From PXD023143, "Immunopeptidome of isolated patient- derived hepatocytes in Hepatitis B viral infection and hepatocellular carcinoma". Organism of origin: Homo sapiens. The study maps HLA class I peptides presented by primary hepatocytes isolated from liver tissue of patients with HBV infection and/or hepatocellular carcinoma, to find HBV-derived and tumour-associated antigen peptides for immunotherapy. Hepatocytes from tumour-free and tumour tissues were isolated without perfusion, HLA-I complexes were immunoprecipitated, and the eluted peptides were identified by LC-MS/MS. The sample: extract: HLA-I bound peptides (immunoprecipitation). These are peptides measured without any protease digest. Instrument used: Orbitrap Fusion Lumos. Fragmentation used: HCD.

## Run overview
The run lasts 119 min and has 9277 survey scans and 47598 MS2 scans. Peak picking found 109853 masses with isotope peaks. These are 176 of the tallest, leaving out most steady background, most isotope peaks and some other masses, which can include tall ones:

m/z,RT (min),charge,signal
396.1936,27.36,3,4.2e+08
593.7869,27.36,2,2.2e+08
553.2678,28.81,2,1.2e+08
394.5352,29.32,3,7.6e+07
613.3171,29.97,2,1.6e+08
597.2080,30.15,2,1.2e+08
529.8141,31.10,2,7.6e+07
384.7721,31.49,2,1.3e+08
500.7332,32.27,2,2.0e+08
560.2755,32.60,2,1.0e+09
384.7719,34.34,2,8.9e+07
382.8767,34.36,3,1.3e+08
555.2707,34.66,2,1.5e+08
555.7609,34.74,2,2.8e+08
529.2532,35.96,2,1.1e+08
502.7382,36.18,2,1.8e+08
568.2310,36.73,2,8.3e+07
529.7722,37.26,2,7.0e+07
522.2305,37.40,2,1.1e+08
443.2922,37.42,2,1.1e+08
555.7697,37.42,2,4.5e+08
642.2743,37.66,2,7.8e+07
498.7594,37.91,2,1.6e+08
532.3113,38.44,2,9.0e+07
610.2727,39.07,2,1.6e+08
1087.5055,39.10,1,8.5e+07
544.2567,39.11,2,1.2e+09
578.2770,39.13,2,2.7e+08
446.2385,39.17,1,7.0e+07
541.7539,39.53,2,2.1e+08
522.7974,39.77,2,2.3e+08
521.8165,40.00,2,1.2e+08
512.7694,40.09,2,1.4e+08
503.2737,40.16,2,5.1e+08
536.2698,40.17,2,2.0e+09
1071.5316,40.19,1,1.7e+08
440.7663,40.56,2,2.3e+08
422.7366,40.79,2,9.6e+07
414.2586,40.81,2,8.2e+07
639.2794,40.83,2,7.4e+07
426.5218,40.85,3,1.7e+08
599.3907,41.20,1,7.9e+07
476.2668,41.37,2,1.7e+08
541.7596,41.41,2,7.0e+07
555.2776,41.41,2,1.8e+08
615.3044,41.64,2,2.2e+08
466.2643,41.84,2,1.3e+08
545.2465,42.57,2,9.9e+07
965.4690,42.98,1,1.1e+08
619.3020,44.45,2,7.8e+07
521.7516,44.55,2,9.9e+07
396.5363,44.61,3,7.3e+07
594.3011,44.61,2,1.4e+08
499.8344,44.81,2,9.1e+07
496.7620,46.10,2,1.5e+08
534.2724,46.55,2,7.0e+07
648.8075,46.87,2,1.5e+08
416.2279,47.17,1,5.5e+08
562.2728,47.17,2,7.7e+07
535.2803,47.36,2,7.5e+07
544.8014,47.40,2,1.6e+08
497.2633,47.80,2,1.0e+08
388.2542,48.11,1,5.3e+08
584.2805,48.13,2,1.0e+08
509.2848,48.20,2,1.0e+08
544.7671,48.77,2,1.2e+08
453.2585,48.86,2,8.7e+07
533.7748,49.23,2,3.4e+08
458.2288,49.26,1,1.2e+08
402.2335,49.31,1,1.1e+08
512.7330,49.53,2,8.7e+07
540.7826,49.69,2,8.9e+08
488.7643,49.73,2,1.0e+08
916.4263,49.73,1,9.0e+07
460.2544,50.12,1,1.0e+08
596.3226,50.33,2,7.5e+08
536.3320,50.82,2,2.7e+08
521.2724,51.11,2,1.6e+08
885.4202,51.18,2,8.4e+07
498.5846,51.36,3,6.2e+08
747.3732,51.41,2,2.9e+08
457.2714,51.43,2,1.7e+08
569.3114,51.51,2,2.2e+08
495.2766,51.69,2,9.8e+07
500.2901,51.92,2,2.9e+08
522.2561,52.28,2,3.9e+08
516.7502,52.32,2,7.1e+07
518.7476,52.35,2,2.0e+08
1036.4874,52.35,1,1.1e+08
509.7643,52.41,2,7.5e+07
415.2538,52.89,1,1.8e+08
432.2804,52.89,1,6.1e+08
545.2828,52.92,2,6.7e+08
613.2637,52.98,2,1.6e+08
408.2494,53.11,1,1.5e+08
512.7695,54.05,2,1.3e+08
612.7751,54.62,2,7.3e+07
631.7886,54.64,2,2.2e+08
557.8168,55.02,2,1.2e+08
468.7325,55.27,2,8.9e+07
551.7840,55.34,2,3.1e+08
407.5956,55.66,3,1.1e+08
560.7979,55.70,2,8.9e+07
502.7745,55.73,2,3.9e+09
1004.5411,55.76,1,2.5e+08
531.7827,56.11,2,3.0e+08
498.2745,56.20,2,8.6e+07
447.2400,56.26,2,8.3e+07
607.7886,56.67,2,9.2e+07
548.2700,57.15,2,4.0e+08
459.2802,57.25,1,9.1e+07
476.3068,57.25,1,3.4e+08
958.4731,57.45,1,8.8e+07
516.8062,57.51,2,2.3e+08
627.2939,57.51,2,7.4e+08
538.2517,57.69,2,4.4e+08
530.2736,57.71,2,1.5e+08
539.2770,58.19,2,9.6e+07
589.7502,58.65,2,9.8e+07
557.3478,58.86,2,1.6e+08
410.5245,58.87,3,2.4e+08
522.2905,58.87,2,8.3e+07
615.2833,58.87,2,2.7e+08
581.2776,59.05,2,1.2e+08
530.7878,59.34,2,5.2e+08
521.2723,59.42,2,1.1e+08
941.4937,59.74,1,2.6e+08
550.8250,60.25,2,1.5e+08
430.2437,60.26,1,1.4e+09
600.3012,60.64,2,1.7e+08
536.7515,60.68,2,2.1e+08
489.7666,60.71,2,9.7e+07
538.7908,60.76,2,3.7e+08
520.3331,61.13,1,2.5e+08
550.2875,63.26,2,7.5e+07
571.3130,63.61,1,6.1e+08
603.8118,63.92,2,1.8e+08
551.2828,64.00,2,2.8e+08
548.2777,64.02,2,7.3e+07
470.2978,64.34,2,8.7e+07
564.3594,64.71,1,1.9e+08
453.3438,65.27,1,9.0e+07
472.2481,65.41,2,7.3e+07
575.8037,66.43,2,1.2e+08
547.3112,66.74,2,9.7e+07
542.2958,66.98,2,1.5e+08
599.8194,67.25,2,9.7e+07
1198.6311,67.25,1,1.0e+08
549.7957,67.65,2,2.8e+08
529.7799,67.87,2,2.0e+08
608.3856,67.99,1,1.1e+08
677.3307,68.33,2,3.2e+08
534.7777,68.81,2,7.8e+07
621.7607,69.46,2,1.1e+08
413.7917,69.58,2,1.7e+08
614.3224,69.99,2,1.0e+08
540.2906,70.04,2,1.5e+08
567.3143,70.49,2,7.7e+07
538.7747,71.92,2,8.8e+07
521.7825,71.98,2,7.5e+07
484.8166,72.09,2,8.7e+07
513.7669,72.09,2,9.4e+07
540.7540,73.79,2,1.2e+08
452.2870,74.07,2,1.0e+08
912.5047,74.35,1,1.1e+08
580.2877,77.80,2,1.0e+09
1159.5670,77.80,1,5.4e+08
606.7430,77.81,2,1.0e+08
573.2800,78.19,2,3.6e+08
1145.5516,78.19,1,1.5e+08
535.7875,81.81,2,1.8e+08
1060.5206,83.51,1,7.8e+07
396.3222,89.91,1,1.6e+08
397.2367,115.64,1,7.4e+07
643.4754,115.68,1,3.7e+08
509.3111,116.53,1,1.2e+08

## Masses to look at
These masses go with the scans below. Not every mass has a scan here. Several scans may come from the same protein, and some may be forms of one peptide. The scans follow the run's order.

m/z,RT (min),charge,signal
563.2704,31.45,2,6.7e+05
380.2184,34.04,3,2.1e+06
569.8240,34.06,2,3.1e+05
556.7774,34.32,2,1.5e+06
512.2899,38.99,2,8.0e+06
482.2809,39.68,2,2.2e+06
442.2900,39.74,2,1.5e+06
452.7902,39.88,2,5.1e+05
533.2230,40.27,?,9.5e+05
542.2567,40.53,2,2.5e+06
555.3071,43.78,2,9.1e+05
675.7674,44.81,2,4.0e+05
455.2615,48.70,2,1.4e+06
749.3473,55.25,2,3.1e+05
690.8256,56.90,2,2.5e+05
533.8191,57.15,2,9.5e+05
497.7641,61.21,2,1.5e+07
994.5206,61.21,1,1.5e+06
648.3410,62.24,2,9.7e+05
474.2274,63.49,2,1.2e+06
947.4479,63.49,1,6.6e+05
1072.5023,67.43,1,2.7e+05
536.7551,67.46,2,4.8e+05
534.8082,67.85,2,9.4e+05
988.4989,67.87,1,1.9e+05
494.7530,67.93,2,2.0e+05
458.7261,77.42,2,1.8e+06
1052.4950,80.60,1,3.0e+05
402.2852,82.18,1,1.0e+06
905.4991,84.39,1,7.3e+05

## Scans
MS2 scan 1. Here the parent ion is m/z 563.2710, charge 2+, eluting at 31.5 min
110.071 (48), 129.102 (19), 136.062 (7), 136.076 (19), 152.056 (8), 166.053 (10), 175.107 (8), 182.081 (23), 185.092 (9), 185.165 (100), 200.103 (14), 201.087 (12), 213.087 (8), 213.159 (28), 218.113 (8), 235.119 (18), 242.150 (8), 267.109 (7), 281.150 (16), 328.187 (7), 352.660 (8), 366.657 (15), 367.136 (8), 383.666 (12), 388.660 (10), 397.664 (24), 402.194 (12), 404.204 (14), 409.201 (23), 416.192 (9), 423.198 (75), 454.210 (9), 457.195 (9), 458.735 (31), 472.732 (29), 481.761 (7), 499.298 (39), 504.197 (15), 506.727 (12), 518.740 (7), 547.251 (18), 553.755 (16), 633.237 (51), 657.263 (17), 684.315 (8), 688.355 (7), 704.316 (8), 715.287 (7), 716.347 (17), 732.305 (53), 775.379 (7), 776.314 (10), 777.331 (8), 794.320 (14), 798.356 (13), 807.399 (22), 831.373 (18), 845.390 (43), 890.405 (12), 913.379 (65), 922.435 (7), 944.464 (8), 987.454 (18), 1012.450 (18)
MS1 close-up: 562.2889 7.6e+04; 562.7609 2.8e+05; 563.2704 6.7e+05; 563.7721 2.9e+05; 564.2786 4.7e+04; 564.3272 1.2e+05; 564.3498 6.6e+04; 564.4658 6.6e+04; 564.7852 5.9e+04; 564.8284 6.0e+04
Likeliest peptide: LVDNHHEVY (almost certain)
From: Supervillin (SVIL, O95425)
What each peak is: 185.165 a2+; 423.198 b7++; 913.379 y7+; 110.071 immonium H; 845.390 b7+; 472.732 b8++; 213.159 b2+; 182.081 y1+; 136.076 immonium Y; 1012.450 y8+; 547.251 y4+; 716.347 b6+; 281.150 y2+; 504.197 int(DNHH); 798.356 y6+; 506.727 y8++; 457.195 y7++; 684.315 y5+; 367.136 int(DNH); 944.464 b8+; 328.187 b3+; 267.109 int(HE); 688.355 a6+

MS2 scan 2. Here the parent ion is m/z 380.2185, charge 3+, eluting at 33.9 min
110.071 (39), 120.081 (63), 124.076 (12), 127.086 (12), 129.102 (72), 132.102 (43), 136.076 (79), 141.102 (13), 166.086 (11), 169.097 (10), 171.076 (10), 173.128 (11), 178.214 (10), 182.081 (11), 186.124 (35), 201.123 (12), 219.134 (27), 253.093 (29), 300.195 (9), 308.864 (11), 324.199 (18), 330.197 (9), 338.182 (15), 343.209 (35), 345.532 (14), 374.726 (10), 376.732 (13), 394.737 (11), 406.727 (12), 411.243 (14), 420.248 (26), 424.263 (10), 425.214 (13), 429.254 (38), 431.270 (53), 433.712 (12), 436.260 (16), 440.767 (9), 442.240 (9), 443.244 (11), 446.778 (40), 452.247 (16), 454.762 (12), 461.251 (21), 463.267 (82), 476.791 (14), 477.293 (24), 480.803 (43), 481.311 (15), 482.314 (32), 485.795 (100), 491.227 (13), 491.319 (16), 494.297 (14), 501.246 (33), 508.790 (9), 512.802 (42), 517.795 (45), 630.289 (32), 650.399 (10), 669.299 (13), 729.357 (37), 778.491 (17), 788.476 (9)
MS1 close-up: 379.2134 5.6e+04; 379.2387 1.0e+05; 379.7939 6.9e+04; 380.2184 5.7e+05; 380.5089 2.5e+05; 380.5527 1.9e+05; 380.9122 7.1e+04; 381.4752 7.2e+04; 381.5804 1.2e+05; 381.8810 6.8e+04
Likeliest peptide: NVM[Oxidation]KRKFSL (almost certain)
From: Supervillin (SVIL, O95425)
What each peak is: 463.267 y7++; 120.081 immonium F; 431.270 y7-CH4SO++; 480.803 y8-CH4SO++; 132.102 y1+; 512.802 y8++; 186.124 a2+; 219.134 y2+; 778.491 y6+; 452.247 b7-NH3++; 494.297 y4+; 201.123 y2-H2O+; 650.399 y5+

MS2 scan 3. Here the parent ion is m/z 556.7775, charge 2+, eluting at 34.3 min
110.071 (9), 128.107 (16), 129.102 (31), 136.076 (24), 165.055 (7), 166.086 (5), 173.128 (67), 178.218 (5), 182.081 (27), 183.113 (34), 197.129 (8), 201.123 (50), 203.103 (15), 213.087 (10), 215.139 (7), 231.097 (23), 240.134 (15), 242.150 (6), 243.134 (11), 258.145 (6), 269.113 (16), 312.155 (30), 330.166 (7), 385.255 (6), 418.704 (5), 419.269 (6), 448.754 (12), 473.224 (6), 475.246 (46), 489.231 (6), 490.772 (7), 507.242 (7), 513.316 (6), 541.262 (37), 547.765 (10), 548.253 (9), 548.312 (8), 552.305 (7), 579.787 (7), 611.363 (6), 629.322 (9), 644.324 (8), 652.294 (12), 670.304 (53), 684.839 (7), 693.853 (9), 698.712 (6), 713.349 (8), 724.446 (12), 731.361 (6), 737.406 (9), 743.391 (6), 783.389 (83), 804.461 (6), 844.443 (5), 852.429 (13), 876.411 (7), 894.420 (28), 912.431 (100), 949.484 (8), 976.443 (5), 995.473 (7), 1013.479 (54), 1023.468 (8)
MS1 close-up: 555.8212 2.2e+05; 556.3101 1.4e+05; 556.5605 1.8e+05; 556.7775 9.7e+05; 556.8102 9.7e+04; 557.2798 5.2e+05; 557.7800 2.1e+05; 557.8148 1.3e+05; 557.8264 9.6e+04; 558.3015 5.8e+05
Likeliest peptide: VTEIEKGSSY (almost certain)
From: 1-acyl-sn-glycerol-3-phosphate acyltransferase gamma (AGPAT3, Q9NRZ7)
What each peak is: 912.431 y8+; 783.389 y7+; 173.128 a2+; 1013.479 y9+; 670.304 y6+; 201.123 b2+; 541.262 y5+; 183.113 b2-H2O+; 312.155 b3-H2O+; 894.420 y8-H2O+; 182.081 y1+; 136.076 immonium Y; 231.097 int(TE); 269.113 y2+; 240.134 int(EK-H2O); 203.103 int(TE-CO); 652.294 y6-H2O+; 243.134 int(EI); 213.087 int(TE-H2O); 330.166 b3+; 215.139 int(EI-CO); 995.473 y9-H2O+; 507.242 y9++; 473.224 int(TEIE); 258.145 int(EK); 844.443 b8+

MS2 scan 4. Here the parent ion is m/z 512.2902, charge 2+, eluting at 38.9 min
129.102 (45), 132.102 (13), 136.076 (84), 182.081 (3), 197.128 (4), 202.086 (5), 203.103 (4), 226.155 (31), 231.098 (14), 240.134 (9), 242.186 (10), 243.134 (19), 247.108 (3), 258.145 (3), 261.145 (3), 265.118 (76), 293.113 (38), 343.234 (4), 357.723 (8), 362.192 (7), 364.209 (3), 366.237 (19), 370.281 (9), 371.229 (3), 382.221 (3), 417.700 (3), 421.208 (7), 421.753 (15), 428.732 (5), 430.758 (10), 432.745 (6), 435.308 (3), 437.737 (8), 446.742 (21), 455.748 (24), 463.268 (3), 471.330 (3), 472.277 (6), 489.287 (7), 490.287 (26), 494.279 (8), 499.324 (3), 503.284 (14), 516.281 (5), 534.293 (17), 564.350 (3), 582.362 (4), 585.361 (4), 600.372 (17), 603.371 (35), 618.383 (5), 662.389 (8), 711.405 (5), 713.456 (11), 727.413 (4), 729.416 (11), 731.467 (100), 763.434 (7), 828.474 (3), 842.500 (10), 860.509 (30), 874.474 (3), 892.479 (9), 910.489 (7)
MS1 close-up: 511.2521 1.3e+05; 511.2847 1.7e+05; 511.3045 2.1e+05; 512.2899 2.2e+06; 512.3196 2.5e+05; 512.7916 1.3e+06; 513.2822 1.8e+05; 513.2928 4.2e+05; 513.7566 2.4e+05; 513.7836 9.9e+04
Likeliest peptide: YEKLKTEL (almost certain)
From: Prenylcysteine oxidase 1 (PCYOX1, Q9UHG3)
What each peak is: 731.467 y6+; 136.076 immonium Y; 265.118 a2+; 293.113 b2+; 603.371 y5+; 860.509 y7+; 490.287 y4+; 446.742 b7++; 366.237 y6++; 243.134 y2-H2O+; 534.293 b4+; 421.753 y7-H2O++; 231.098 int(TE); 503.284 parent-H2O++; 132.102 y1+; 713.456 y6-H2O+; 430.758 y7++; 842.500 y7-H2O+; 242.186 int(KL); 892.479 b7+; 240.134 int(EK-H2O); 370.281 int(KLK); 437.737 b7-H2O++; 357.723 y6-NH3++; 662.389 b5+; 763.434 b6+; 421.208 b3+; 362.192 y3+; 472.277 y4-H2O+; 516.281 b4-H2O+; 203.103 int(TE-CO); 585.361 y5-H2O+; 343.234 int(LKT); 499.324 int(EKLK); 382.221 b6++; 471.330 int(KLKT); 371.229 int(EKL); 874.474 b7-H2O+; 261.145 y2+; 258.145 int(EK)

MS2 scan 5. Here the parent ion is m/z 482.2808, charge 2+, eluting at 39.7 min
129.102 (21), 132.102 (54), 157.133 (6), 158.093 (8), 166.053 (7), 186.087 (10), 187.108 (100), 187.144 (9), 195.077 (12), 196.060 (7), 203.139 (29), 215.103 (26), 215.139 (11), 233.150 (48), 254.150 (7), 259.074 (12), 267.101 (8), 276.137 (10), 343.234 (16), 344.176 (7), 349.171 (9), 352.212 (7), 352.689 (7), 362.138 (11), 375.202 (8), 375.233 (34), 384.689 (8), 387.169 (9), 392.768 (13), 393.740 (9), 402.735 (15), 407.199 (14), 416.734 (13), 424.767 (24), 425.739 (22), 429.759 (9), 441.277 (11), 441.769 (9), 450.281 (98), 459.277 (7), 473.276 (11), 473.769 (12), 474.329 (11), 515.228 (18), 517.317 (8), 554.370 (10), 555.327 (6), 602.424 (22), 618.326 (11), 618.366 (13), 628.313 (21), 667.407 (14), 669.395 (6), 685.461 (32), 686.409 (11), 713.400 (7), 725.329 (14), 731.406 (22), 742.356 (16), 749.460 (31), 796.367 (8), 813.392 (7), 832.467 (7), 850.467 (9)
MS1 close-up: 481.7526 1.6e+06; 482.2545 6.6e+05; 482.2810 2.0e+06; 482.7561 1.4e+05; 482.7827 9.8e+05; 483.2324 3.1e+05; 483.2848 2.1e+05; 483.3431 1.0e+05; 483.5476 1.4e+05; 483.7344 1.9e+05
Likeliest peptide: DVM[Oxidation]KKITI (almost certain)
From: Sphingosine-1-phosphate phosphatase 1 (SGPP1, Q9BX95)
What each peak is: 187.108 a2+; 450.281 parent-CH4SO++; 132.102 y1+; 233.150 y2+; 375.233 y6++; 685.461 y6-CH4SO+; 749.460 y6+; 215.103 b2+; 424.767 y7++; 731.406 b6+; 602.424 y5+; 343.234 y6-CH4SO++; 416.734 b7++; 392.768 y7-CH4SO++; 473.769 parent-NH3++; 474.329 y4+; 362.138 b3+; 473.276 parent-H2O++; 618.326 b5+; 215.139 y2-H2O+; 276.137 int(M[Oxidation]K); 517.317 int(M[Oxidation]KKI); 832.467 b7+; 713.400 b6-H2O+

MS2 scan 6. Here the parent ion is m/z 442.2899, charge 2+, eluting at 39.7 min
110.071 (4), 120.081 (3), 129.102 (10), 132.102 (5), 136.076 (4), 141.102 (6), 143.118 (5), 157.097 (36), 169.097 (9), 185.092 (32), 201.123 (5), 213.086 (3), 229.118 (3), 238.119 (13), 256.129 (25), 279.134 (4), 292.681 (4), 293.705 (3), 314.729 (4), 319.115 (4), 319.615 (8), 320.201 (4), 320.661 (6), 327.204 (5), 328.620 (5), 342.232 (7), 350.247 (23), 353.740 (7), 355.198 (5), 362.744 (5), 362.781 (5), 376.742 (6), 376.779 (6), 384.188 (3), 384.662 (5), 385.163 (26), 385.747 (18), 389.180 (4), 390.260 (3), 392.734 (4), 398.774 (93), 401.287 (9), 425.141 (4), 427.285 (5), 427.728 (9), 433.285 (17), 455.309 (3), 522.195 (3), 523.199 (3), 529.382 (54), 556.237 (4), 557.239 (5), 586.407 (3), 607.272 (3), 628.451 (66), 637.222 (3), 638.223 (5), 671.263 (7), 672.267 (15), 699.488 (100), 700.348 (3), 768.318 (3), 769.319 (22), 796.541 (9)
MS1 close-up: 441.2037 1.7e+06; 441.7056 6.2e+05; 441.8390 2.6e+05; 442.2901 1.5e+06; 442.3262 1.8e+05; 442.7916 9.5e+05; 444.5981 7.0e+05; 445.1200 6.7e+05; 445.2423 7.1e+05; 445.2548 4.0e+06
Likeliest peptide: SPAVKRLL (almost certain)
From: Mothers against decapentaplegic homolog 9 (SMAD9, O15198) (or a close relative)
What each peak is: 699.488 y6+; 398.774 y7++; 628.451 y5+; 529.382 y4+; 157.097 a2+; 185.092 b2+; 256.129 b3+; 350.247 y6++; 433.285 parent-H2O++; 238.119 b3-H2O+; 169.097 int(PA); 401.287 y3+; 796.541 y7+; 376.742 b7++; 141.102 int(PA-CO); 327.204 a4+; 132.102 y1+; 355.198 b4+; 320.201 b6++; 314.729 y5++; 455.309 int(AVKR); 390.260 y7-NH3++
Probable second peptide in the scan: LPDGDHDL/2 at m/z 441.20, with 384.188 y3+; 556.237 y5+; 671.263 y6+; 768.318 y7+

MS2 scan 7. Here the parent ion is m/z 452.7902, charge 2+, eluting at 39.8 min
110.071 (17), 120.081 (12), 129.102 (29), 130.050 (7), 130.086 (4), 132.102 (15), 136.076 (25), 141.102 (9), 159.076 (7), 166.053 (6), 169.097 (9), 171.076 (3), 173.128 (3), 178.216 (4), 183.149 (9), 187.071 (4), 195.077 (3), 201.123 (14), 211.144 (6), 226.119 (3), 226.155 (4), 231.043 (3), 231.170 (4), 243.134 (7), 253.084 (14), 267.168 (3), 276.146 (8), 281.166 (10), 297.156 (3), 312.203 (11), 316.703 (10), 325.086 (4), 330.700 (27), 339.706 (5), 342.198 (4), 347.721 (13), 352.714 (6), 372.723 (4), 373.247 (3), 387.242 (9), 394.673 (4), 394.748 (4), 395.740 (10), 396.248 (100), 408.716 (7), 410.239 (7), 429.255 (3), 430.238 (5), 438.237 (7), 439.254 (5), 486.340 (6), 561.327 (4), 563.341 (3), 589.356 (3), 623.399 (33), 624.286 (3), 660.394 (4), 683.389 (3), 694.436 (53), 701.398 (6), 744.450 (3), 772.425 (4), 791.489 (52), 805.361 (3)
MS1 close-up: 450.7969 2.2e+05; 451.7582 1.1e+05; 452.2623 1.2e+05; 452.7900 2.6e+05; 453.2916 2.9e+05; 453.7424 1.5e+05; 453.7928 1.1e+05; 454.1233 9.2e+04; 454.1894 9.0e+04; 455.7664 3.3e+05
Likeliest peptide: IPAHRVVL (almost certain)
From: Kelch-like protein 7 (KLHL7, Q8IXQ5)
What each peak is: 396.248 y7++; 694.436 y6+; 791.489 y7+; 623.399 y5+; 110.071 immonium H; 132.102 y1+; 347.721 y6++; 312.203 y5++; 169.097 int(PA); 387.242 b7++; 183.149 a2+; 141.102 int(PA-CO); 486.340 y4+; 211.144 b2+; 561.327 int(PAHRV); 660.394 int(PAHRVV); 231.170 y2+

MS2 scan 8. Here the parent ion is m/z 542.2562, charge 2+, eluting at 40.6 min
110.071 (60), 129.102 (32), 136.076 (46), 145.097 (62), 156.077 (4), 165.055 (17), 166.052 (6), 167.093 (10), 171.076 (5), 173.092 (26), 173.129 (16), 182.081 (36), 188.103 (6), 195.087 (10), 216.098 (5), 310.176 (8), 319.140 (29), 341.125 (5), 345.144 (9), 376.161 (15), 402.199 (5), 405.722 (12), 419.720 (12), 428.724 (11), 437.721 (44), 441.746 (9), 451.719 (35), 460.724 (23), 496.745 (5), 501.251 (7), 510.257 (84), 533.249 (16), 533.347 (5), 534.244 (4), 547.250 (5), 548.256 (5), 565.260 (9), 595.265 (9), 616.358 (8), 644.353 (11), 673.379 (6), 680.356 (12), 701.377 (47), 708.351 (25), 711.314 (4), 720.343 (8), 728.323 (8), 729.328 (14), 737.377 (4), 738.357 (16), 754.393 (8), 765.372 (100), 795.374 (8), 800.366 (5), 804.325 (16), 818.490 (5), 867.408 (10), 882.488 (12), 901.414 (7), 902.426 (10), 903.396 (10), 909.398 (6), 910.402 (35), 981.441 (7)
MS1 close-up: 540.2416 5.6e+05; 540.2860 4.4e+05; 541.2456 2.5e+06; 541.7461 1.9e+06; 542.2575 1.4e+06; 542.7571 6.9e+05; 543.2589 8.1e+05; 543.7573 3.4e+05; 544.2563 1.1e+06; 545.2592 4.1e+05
Likeliest peptide: RSM[Oxidation]GFIGHY (almost certain)
From: ATP-citrate synthase (ACLY, P53396)
What each peak is: 765.372 b7+; 510.257 parent-CH4SO++; 110.071 immonium H; 701.377 b7-CH4SO+; 136.076 immonium Y; 182.081 y1+; 451.719 b8++; 319.140 y2+; 708.351 b6+; 533.249 parent-H2O++; 376.161 y3+; 680.356 a6+; 644.353 b6-CH4SO+; 902.426 b8+; 595.265 b5+; 909.398 y8-H2O+; 737.377 a7+

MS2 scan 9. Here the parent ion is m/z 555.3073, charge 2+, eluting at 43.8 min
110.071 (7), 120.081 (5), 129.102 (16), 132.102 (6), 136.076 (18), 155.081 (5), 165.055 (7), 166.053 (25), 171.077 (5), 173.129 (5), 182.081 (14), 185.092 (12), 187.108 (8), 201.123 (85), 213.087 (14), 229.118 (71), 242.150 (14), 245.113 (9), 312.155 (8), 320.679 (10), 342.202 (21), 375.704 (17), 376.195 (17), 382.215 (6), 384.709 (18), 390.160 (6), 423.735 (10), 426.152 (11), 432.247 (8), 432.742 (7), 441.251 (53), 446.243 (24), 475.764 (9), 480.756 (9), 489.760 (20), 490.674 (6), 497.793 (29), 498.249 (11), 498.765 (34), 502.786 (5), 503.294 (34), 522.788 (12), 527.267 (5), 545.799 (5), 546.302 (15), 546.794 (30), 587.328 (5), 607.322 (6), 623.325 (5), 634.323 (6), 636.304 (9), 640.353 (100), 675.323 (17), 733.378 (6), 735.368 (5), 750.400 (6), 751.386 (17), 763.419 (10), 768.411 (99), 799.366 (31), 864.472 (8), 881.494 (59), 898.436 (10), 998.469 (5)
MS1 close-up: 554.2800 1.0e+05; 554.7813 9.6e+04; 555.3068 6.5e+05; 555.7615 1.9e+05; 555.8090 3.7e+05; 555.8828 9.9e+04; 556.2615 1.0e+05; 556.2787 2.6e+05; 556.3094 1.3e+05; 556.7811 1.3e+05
Likeliest peptide: DLLQHRQSL (almost certain)
From: Transcription factor IIIB 50 kDa subunit (BRF2, Q9HAW0)
What each peak is: 640.353 y5+; 768.411 y6+; 201.123 a2+; 229.118 b2+; 881.494 y7+; 441.251 y7++; 503.294 y4+; 546.794 parent-NH3++; 497.793 y8++; 446.243 b7++; 342.202 b3+; 489.760 b8++; 384.709 y6++; 376.195 y6-NH3++; 375.704 y6-H2O++; 751.386 y6-NH3+; 546.302 parent-H2O++; 242.150 int(LQ); 763.419 b6+; 320.679 y5++; 480.756 b8-H2O++; 432.247 y7-H2O++; 864.472 y7-NH3+; 432.742 y7-NH3++; 110.071 immonium H; 132.102 y1+; 750.400 y6-H2O+; 382.215 b6++; 607.322 b5+; 623.325 y5-NH3+

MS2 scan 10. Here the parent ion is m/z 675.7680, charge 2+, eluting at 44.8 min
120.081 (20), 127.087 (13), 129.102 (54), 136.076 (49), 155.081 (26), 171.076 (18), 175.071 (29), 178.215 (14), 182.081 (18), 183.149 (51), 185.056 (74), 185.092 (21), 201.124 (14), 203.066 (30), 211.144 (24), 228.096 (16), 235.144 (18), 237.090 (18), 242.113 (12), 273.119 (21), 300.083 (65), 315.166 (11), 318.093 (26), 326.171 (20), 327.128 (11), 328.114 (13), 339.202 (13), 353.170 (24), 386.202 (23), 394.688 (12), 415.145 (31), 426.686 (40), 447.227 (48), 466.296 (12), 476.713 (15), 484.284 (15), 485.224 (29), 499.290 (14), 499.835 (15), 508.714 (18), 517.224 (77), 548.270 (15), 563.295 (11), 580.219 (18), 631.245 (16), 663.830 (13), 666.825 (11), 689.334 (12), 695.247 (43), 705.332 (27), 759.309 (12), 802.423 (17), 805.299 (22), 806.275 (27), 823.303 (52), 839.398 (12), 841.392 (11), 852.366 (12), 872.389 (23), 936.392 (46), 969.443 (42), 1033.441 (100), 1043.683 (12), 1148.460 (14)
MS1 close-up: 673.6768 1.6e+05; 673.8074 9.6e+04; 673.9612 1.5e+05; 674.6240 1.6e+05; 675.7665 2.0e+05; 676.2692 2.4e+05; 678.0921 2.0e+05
Likeliest peptide: DSDPLQDHNM[Oxidation]Y (almost certain)
From: Iduronate 2-sulfatase (IDS, P22304)
What each peak is: 1033.441 y8+; 517.224 y8++; 185.056 b2-H2O+; 300.083 b3-H2O+; 823.303 y6+; 183.149 int(PL-CO); 136.076 immonium Y; 936.392 y7+; 695.247 y5+; 969.443 y8-CH4SO+; 415.145 b4+; 203.066 b2+; 175.071 a2+; 485.224 y8-CH4SO++; 705.332 int(PLQDHN); 806.275 y6-NH3+; 318.093 b3+; 211.144 int(PL); 872.389 y7-CH4SO+; 805.299 y6-H2O+; 326.171 int(DPL); 508.714 y8-NH3++; 182.081 y1+; 580.219 y4+; 631.245 y5-CH4SO+; 1148.460 y9+; 339.202 int(PLQ); 759.309 y6-CH4SO+

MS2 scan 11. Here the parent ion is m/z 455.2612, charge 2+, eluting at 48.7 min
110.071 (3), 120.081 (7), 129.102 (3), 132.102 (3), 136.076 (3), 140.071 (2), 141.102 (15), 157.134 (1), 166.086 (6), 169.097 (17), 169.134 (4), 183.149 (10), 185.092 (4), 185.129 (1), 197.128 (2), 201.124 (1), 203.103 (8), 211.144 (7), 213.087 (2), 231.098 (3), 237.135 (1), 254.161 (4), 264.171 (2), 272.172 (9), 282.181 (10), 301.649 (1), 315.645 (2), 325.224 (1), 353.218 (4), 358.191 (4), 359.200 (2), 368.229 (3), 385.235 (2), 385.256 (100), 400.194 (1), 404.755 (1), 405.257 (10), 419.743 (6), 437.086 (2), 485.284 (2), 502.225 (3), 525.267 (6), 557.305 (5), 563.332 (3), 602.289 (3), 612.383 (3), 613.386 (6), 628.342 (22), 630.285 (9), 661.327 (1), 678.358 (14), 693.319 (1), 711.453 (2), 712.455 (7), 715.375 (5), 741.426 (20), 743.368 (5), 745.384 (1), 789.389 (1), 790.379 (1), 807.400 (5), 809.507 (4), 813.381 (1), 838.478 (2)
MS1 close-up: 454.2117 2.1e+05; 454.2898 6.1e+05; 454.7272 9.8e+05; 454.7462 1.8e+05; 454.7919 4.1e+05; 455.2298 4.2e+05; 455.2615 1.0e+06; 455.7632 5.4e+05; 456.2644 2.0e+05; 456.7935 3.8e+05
Likeliest peptide: APLAGDPRL (almost certain)
From: Sphingosine-1-phosphate phosphatase 1 (SGPP1, Q9BX95)
What each peak is: 385.256 y3+; 628.342 y6+; 741.426 y7+; 169.097 b2+; 141.102 a2+; 183.149 int(PL-CO); 282.181 b3+; 211.144 int(PL); 419.743 y8++; 525.267 b6+; 557.305 y5+; 254.161 int(PR); 185.092 int(DP-CO); 353.218 b4+; 132.102 y1+; 368.229 y3-NH3+; 838.478 y8+; 213.087 int(DP); 264.171 b3-H2O+; 325.224 a4+; 157.134 int(LA-CO); 185.129 int(LA)

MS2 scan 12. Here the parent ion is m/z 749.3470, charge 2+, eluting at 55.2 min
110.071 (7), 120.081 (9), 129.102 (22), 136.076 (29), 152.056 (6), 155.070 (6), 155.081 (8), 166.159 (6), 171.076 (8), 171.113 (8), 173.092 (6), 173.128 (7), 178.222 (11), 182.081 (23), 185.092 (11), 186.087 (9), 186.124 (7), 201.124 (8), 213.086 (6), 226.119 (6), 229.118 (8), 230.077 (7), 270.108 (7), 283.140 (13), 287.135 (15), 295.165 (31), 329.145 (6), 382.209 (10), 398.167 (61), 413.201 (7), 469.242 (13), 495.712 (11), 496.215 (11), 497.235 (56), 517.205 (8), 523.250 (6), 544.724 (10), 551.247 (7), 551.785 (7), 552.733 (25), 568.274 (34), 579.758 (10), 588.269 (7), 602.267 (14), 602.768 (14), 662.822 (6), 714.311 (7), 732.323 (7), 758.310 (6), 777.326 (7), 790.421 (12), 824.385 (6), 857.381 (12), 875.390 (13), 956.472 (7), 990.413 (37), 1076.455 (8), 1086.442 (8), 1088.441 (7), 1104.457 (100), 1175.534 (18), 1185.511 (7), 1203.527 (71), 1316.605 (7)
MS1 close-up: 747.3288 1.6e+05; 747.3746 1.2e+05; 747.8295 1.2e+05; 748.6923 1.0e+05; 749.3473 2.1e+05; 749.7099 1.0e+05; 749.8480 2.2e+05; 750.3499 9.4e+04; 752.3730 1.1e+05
Likeliest peptide: YSEHGTTVDNVLY (almost certain)
From: PHD finger protein 12 (PHF12, Q96QT6)
What each peak is: 1104.457 b10+; 1203.527 b11+; 990.413 b9+; 295.165 y2+; 136.076 immonium Y; 552.733 b10++; 182.081 y1+; 1175.534 a11+; 602.768 b11++ isotope; 602.267 b11++; 875.390 b8+; 857.381 b8-H2O+; 496.215 b9++ isotope; 495.712 b9++; 201.124 int(TV); 1086.442 b10-H2O+; 517.205 b4+; 173.128 int(TV-CO); 1316.605 b12+; 1185.511 b11-H2O+; 230.077 int(DN); 110.071 immonium H; 758.310 b7-H2O+; 329.145 int(VDN)

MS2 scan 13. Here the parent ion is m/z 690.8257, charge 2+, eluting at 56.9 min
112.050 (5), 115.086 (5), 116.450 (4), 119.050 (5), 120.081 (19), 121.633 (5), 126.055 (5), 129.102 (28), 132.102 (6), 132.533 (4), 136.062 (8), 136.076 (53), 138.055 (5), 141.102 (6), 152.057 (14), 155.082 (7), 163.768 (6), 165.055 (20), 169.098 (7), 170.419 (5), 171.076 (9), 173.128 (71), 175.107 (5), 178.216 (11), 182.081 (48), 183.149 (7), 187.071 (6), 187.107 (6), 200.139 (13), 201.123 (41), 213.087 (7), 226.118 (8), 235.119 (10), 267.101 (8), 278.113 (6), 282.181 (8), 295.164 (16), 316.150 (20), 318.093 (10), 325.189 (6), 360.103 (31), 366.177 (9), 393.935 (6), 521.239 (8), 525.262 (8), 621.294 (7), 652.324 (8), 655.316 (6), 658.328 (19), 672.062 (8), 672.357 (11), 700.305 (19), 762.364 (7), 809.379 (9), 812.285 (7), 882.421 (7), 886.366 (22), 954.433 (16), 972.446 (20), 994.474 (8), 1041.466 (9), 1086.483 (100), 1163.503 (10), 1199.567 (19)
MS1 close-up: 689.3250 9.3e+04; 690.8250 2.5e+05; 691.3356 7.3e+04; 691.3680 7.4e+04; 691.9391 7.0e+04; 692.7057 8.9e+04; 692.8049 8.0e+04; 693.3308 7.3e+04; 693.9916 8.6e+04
Likeliest peptide: SLDAPHSTYNLY (almost certain)
From: Syntaxin-binding protein 2 (STXBP2, Q15833)
What each peak is: 1086.483 b10+; 173.128 a2+; 136.076 immonium Y; 182.081 y1+; 201.123 b2+; 972.446 b9+; 316.150 b3+; 1199.567 b11+; 700.305 int(PHSTYN); 954.433 b9-H2O+; 295.164 y2+; 235.119 int(PH); 1163.503 y10-NH3+; 809.379 b8+; 621.294 b6+; 169.098 int(AP); 278.113 int(YN); 187.071 int(DA); 141.102 int(AP-CO)

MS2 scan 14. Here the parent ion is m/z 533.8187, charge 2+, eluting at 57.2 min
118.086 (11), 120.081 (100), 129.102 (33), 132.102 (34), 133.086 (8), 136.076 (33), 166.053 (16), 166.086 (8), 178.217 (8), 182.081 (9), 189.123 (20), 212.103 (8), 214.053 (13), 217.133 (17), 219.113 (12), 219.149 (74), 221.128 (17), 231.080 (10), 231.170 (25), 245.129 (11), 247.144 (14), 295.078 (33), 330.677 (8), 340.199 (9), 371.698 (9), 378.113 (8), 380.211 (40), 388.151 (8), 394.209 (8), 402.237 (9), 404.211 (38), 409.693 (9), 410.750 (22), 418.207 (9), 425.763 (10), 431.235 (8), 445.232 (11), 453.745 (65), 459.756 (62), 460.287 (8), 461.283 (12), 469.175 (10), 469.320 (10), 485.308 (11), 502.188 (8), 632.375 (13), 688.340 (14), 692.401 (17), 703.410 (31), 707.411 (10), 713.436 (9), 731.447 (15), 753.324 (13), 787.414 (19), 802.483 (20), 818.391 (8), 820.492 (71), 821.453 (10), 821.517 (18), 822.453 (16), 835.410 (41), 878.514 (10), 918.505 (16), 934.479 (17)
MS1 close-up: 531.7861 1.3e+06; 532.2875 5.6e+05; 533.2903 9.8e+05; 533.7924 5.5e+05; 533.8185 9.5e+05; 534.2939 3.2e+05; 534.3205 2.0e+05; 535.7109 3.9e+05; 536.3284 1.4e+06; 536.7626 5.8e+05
Likeliest peptide: FVKDKIFAV (almost certain)
From: Kelch-like protein 7 (KLHL7, Q8IXQ5)
What each peak is: 120.081 immonium F; 219.149 a2+; 820.492 y7+; 410.750 y7++; 189.123 y2+; 802.483 y7-H2O+; 692.401 y6+; 731.447 b6+; 247.144 b2+; 118.086 y1+; 485.308 int(KDKI); 878.514 b7+; 402.237 y7-NH3++; 713.436 b6-H2O+; 460.287 y8++
Probable second peptide in the scan: FPNKQGYVL/2 at m/z 533.29, with 132.102 y1+; 231.170 y2+; 245.129 b2+; 707.411 y6+; 821.453 y7+; 835.410 b7+; 918.505 y8+; 934.479 b8+

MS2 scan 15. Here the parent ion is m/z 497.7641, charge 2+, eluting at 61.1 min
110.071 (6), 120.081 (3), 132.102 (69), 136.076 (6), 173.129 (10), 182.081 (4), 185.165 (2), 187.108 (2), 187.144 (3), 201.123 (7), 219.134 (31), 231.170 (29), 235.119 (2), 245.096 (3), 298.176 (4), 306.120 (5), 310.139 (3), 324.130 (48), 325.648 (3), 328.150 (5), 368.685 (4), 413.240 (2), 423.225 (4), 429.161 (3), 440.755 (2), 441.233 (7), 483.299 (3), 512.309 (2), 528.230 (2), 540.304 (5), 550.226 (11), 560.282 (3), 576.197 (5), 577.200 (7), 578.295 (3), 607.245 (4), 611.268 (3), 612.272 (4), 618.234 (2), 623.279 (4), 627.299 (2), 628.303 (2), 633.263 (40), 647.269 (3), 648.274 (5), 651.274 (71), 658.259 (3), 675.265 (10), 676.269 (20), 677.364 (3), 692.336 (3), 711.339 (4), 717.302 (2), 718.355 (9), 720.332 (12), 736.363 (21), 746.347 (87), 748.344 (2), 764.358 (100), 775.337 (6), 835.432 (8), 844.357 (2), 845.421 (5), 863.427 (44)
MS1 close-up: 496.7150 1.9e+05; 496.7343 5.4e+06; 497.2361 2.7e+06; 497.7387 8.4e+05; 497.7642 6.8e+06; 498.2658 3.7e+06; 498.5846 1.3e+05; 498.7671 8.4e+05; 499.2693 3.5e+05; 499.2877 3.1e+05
Likeliest peptide: DAHPETIVL (almost certain)
From: Inositol-tetrakisphosphate 1-kinase (ITPK1, Q13572)
What each peak is: 764.358 b7+; 746.347 b7-H2O+; 651.274 b6+; 132.102 y1+; 324.130 b3+; 863.427 b8+; 633.263 b6-H2O+; 231.170 y2+; 736.363 a7+; 550.226 b5+; 835.432 a8+; 441.233 int(PETI); 110.071 immonium H; 328.150 int(PET); 540.304 int(PETIV); 306.120 b3-H2O+; 845.421 b8-H2O+; 623.279 a6+; 310.139 int(PET-H2O); 235.119 int(HP)

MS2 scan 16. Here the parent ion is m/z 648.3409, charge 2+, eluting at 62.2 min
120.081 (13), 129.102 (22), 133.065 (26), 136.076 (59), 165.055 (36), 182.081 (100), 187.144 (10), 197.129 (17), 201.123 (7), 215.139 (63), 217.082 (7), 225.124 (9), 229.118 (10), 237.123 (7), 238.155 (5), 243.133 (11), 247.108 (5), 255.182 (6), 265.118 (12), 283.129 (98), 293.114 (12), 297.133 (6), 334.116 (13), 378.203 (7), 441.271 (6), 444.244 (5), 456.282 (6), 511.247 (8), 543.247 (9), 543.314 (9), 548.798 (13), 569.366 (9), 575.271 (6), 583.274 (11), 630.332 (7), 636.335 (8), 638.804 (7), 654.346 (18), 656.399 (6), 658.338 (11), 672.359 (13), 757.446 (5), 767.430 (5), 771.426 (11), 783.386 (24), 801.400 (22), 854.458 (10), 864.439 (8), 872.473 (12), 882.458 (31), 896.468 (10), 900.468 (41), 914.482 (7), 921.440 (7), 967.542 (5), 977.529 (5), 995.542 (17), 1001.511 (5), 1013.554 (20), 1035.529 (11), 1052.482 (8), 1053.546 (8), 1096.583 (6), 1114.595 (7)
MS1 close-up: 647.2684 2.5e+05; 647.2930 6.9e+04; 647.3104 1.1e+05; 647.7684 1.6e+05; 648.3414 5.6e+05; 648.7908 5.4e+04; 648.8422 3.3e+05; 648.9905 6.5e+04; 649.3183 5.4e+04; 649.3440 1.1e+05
Likeliest peptide: ELDSKVEVLTY (almost certain)
From: Sorting nexin-7 (SNX7, Q9UNH6)
What each peak is: 182.081 y1+; 283.129 y2+; 215.139 a2+; 136.076 immonium Y; 900.468 b8+; 882.458 b8-H2O+; 783.386 b7-H2O+; 801.400 b7+; 1013.554 b9+; 654.346 b6-H2O+; 995.542 b9-H2O+; 548.798 b10-H2O++; 672.359 b6+; 872.473 a8+; 265.118 y2-H2O+; 243.133 b2+; 1035.529 y9-H2O+; 229.118 int(LD); 225.124 b2-H2O+; 1053.546 y9+; 201.123 int(LD-CO); 1114.595 b10+; 378.203 y3-H2O+; 1096.583 b10-H2O+; 456.282 int(KVEV); 441.271 int(VEVL); 444.244 int(LDSK)

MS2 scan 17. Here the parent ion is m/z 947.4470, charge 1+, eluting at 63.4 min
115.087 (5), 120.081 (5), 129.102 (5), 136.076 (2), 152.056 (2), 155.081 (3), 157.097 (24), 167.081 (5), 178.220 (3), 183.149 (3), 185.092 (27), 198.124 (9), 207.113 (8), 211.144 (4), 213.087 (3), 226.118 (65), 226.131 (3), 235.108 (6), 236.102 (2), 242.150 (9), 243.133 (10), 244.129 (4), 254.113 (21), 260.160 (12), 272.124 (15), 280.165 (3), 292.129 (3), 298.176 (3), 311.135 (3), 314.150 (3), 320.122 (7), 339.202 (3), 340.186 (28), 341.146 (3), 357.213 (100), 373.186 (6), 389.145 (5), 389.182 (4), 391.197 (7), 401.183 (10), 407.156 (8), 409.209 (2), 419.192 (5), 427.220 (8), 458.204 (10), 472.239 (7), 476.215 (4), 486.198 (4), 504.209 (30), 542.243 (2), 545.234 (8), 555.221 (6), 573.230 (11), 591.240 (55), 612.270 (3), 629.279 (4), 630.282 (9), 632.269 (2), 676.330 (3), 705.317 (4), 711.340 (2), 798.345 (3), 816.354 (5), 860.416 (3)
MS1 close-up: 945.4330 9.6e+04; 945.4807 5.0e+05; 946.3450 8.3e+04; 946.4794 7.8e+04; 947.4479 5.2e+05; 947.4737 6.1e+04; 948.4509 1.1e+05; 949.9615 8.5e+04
Likeliest peptide: SPSFGDPQL (almost certain)
From: Supervillin (SVIL, O95425)
What each peak is: 357.213 y3+; 226.118 int(PQ); 591.240 b6+; 504.209 int(PSFGD); 185.092 b2+; 157.097 a2+; 272.124 b3+; 260.160 y2+; 573.230 b6-H2O+; 401.183 b4-H2O+; 458.204 b5-H2O+; 242.150 y2-H2O+; 198.124 int(PQ-CO); 407.156 int(SFGD); 207.113 int(SF-CO); 320.122 int(FGD); 472.239 y4+; 391.197 a4+; 235.108 int(SF); 816.354 b8+; 419.192 b4+; 120.081 immonium F; 476.215 b5+; 244.129 a3+; 389.182 int(PSFG); 860.416 y8+; 676.330 y6+; 292.129 int(SFG); 339.202 y3-H2O+; 213.087 int(DP); 798.345 b8-H2O+; 341.146 int(DPQ)

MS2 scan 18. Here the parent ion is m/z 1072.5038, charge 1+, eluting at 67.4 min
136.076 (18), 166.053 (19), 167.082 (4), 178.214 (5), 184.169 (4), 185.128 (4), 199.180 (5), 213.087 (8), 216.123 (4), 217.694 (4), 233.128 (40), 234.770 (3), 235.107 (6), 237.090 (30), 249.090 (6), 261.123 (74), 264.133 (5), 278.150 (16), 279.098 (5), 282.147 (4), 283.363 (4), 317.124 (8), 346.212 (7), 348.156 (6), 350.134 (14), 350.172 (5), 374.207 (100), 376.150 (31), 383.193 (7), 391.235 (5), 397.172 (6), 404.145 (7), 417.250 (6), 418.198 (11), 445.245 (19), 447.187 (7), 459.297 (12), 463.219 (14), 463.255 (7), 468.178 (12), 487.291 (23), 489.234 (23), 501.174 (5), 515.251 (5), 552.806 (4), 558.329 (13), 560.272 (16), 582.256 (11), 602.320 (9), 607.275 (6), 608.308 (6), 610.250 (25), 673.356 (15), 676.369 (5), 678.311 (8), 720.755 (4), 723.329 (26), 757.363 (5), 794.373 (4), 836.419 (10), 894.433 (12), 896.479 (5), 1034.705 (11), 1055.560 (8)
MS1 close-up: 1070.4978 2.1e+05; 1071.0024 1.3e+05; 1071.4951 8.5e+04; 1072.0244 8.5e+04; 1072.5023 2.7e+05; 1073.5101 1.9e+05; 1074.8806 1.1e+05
Likeliest peptide: AYDPYLIAM[Oxidation] (almost certain)
From: Cyclin-Q (CCNQ, Q8N1B3)
What each peak is: 374.207 int(PYL); 376.150 int(YDP); 237.090 y2+; 723.329 b6+; 610.250 b5+; 489.234 int(DPYL); 487.291 int(PYLI); 445.245 y4-H2O+; 166.053 y1+; 136.076 immonium Y; 350.134 b3+; 558.329 int(PYLIA); 582.256 a5+; 836.419 b7+; 447.187 b4+; 463.255 y4+; 235.107 b2+; 350.172 y3+

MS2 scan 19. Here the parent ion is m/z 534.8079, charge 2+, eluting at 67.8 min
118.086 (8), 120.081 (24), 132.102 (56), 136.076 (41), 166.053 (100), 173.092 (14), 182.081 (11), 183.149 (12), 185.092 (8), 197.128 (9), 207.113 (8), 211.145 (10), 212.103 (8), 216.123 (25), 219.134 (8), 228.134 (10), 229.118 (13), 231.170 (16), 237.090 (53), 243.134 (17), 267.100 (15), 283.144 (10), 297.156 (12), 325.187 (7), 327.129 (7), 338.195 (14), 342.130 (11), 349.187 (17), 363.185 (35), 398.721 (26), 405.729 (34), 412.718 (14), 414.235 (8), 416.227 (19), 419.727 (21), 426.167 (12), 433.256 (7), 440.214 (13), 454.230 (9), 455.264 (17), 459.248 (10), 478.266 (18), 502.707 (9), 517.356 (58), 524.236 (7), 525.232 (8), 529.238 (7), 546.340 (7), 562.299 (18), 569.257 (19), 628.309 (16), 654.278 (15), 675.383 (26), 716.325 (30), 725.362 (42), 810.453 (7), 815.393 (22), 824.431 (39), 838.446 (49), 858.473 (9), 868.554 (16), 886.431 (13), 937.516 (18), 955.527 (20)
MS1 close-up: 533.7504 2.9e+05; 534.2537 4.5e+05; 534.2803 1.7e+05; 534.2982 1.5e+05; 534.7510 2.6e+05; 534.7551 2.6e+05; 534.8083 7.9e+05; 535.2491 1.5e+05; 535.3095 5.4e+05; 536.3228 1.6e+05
Likeliest peptide: LPVVHEYVL (almost certain)
From: Sorting nexin-7 (SNX7, Q9UNH6)
What each peak is: 132.102 y1+; 838.446 b7+; 725.362 int(PVVHEY); 136.076 immonium Y; 675.383 b6+; 419.727 b7++; 955.527 y8+; 562.299 int(PVVHE); 478.266 y8++; 937.516 b8+; 231.170 y2+; 338.195 b6++; 183.149 a2+; 211.145 b2+; 858.473 y7+; 433.256 int(PVVH); 546.340 b5+; 529.238 int(VHEY); 810.453 a7+

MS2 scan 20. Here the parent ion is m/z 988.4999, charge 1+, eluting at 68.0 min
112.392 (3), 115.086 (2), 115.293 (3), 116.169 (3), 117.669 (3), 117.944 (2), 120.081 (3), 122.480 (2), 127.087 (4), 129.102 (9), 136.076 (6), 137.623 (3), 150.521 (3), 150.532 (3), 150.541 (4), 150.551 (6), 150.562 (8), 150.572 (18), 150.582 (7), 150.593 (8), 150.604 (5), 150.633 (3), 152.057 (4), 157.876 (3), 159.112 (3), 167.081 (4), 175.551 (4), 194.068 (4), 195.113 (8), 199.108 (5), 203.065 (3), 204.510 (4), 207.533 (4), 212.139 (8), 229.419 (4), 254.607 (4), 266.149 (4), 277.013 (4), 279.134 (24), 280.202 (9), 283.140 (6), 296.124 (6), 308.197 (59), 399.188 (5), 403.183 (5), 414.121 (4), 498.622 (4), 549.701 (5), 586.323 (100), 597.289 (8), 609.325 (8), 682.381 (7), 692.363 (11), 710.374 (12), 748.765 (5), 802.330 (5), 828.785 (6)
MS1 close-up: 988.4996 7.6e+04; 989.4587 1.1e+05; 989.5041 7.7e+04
Likeliest peptide: SVDTPPLPY (highly likely)
From: Mothers against decapentaplegic homolog 9 (SMAD9, O15198)
What each peak is: 586.323 y5+; 308.197 int(PPL); 279.134 y2+; 710.374 b7+; 692.363 b7-H2O+; 597.289 b6+; 682.381 a7+; 136.076 immonium Y; 403.183 b4+; 159.112 a2+

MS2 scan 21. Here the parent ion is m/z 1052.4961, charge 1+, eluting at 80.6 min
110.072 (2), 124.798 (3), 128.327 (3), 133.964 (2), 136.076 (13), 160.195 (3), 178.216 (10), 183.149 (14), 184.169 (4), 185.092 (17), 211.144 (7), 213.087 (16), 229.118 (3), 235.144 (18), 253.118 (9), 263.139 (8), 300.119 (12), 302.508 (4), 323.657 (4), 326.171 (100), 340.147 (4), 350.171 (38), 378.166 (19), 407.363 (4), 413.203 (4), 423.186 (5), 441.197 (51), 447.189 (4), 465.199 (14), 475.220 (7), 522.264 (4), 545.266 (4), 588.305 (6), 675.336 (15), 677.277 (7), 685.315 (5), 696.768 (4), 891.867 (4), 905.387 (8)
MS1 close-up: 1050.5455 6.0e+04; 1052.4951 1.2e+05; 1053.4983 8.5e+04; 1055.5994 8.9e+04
Likeliest peptide: YVDPLDPSF (almost certain)
From: Phosphatidylethanolamine N-methyltransferase (PEMT, Q9UBM1)
What each peak is: 326.171 int(DPL); 441.197 int(DPLD); 350.171 y3+; 378.166 b3+; 235.144 a2+; 675.336 y6+; 465.199 y4+; 136.076 immonium Y; 300.119 int(DPS); 253.118 y2+; 263.139 b2+; 475.220 b4+; 588.305 b5+; 685.315 b6-H2O+; 413.203 int(LDPS); 447.189 y4-H2O+

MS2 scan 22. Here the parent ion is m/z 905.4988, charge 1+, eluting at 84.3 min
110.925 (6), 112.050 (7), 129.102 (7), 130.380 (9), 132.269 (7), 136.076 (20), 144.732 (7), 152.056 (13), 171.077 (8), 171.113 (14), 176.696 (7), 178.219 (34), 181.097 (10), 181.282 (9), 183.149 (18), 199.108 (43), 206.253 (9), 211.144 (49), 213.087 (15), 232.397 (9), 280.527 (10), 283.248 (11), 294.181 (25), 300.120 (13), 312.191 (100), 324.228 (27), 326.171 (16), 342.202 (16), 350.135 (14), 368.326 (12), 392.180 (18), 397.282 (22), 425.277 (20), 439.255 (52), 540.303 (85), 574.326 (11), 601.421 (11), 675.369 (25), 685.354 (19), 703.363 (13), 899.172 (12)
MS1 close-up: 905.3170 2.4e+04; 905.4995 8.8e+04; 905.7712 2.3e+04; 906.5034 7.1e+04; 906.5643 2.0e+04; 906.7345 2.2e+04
Likeliest peptide: TPLLDYAL (highly likely)
From: ATP-citrate synthase (ACLY, P53396)
What each peak is: 312.191 b3+; 540.303 b5+; 439.255 int(PLLD); 199.108 b2+; 324.228 int(PLL); 675.369 a6+; 397.282 a4+; 425.277 b4+; 136.076 immonium Y; 685.354 b6-H2O+; 392.180 int(LDY); 342.202 int(LLD); 171.113 a2+; 350.135 int(DYA); 703.363 b6+

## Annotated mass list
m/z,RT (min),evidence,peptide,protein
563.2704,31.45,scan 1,LVDNHHEVY,SVIL
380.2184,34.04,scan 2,NVM[Oxidation]KRKFSL,SVIL
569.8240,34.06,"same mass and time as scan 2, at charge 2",NVM[Oxidation]KRKFSL,SVIL
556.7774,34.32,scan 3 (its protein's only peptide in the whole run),VTEIEKGSSY,AGPAT3 (rests on one peptide)
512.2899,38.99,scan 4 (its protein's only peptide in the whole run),YEKLKTEL,PCYOX1 (rests on one peptide)
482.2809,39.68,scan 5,DVM[Oxidation]KKITI,SGPP1
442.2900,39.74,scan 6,SPAVKRLL,SMAD9 (or a close relative)
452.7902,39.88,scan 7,IPAHRVVL,KLHL7
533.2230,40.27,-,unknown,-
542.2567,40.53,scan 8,RSM[Oxidation]GFIGHY,ACLY
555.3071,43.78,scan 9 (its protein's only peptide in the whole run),DLLQHRQSL,BRF2 (rests on one peptide)
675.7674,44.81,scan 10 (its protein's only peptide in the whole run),DSDPLQDHNM[Oxidation]Y,IDS (rests on one peptide)
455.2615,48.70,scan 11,APLAGDPRL,SGPP1
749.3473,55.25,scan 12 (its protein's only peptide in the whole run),YSEHGTTVDNVLY,PHF12 (rests on one peptide)
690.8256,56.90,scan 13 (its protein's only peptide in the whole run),SLDAPHSTYNLY,STXBP2 (rests on one peptide)
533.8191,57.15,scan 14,FVKDKIFAV,KLHL7
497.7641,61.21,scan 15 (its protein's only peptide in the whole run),DAHPETIVL,ITPK1 (rests on one peptide)
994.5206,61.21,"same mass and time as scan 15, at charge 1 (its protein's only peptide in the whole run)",DAHPETIVL,ITPK1 (rests on one peptide)
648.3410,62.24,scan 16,ELDSKVEVLTY,SNX7
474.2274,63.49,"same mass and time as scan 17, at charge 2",SPSFGDPQL,SVIL
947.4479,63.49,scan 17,SPSFGDPQL,SVIL
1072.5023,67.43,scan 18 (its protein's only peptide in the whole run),AYDPYLIAM[Oxidation],CCNQ (rests on one peptide)
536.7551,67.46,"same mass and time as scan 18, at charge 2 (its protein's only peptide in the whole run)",AYDPYLIAM[Oxidation],CCNQ (rests on one peptide)
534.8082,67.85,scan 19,LPVVHEYVL,SNX7
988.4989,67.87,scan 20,SVDTPPLPY,SMAD9
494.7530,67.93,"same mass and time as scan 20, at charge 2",SVDTPPLPY,SMAD9
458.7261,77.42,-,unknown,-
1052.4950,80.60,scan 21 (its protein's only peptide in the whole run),YVDPLDPSF,PEMT (rests on one peptide)
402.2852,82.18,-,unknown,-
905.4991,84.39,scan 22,TPLLDYAL,ACLY

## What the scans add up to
- Scans 1, 2 and 17: 3 peptides of Supervillin (SVIL, O95425). These scans cover residues 261-269, 1045-1053 and 2048-2056 of its 2214 residues.
- Scans 5 and 11: 2 peptides of Sphingosine-1-phosphate phosphatase 1 (SGPP1, Q9BX95). These scans cover residues 47-55 and 381-388 of its 441 residues.
- Scans 6 and 20: 2 peptides of Mothers against decapentaplegic homolog 9 (SMAD9, O15198). These scans cover residues 15-22 and 223-231 of its 467 residues. 1 of the peptides could also come from a close relative.
- Scans 7 and 14: 2 peptides of Kelch-like protein 7 (KLHL7, Q8IXQ5). These scans cover residues 55-62 and 478-486 of its 586 residues.
- Scans 8 and 22: 2 peptides of ATP-citrate synthase (ACLY, P53396). These scans cover residues 1001-1008 and 1065-1073 of its 1101 residues.
- Scans 16 and 19: 2 peptides of Sorting nexin-7 (SNX7, Q9UNH6). These scans cover residues 268-276 and 294-304 of its 387 residues.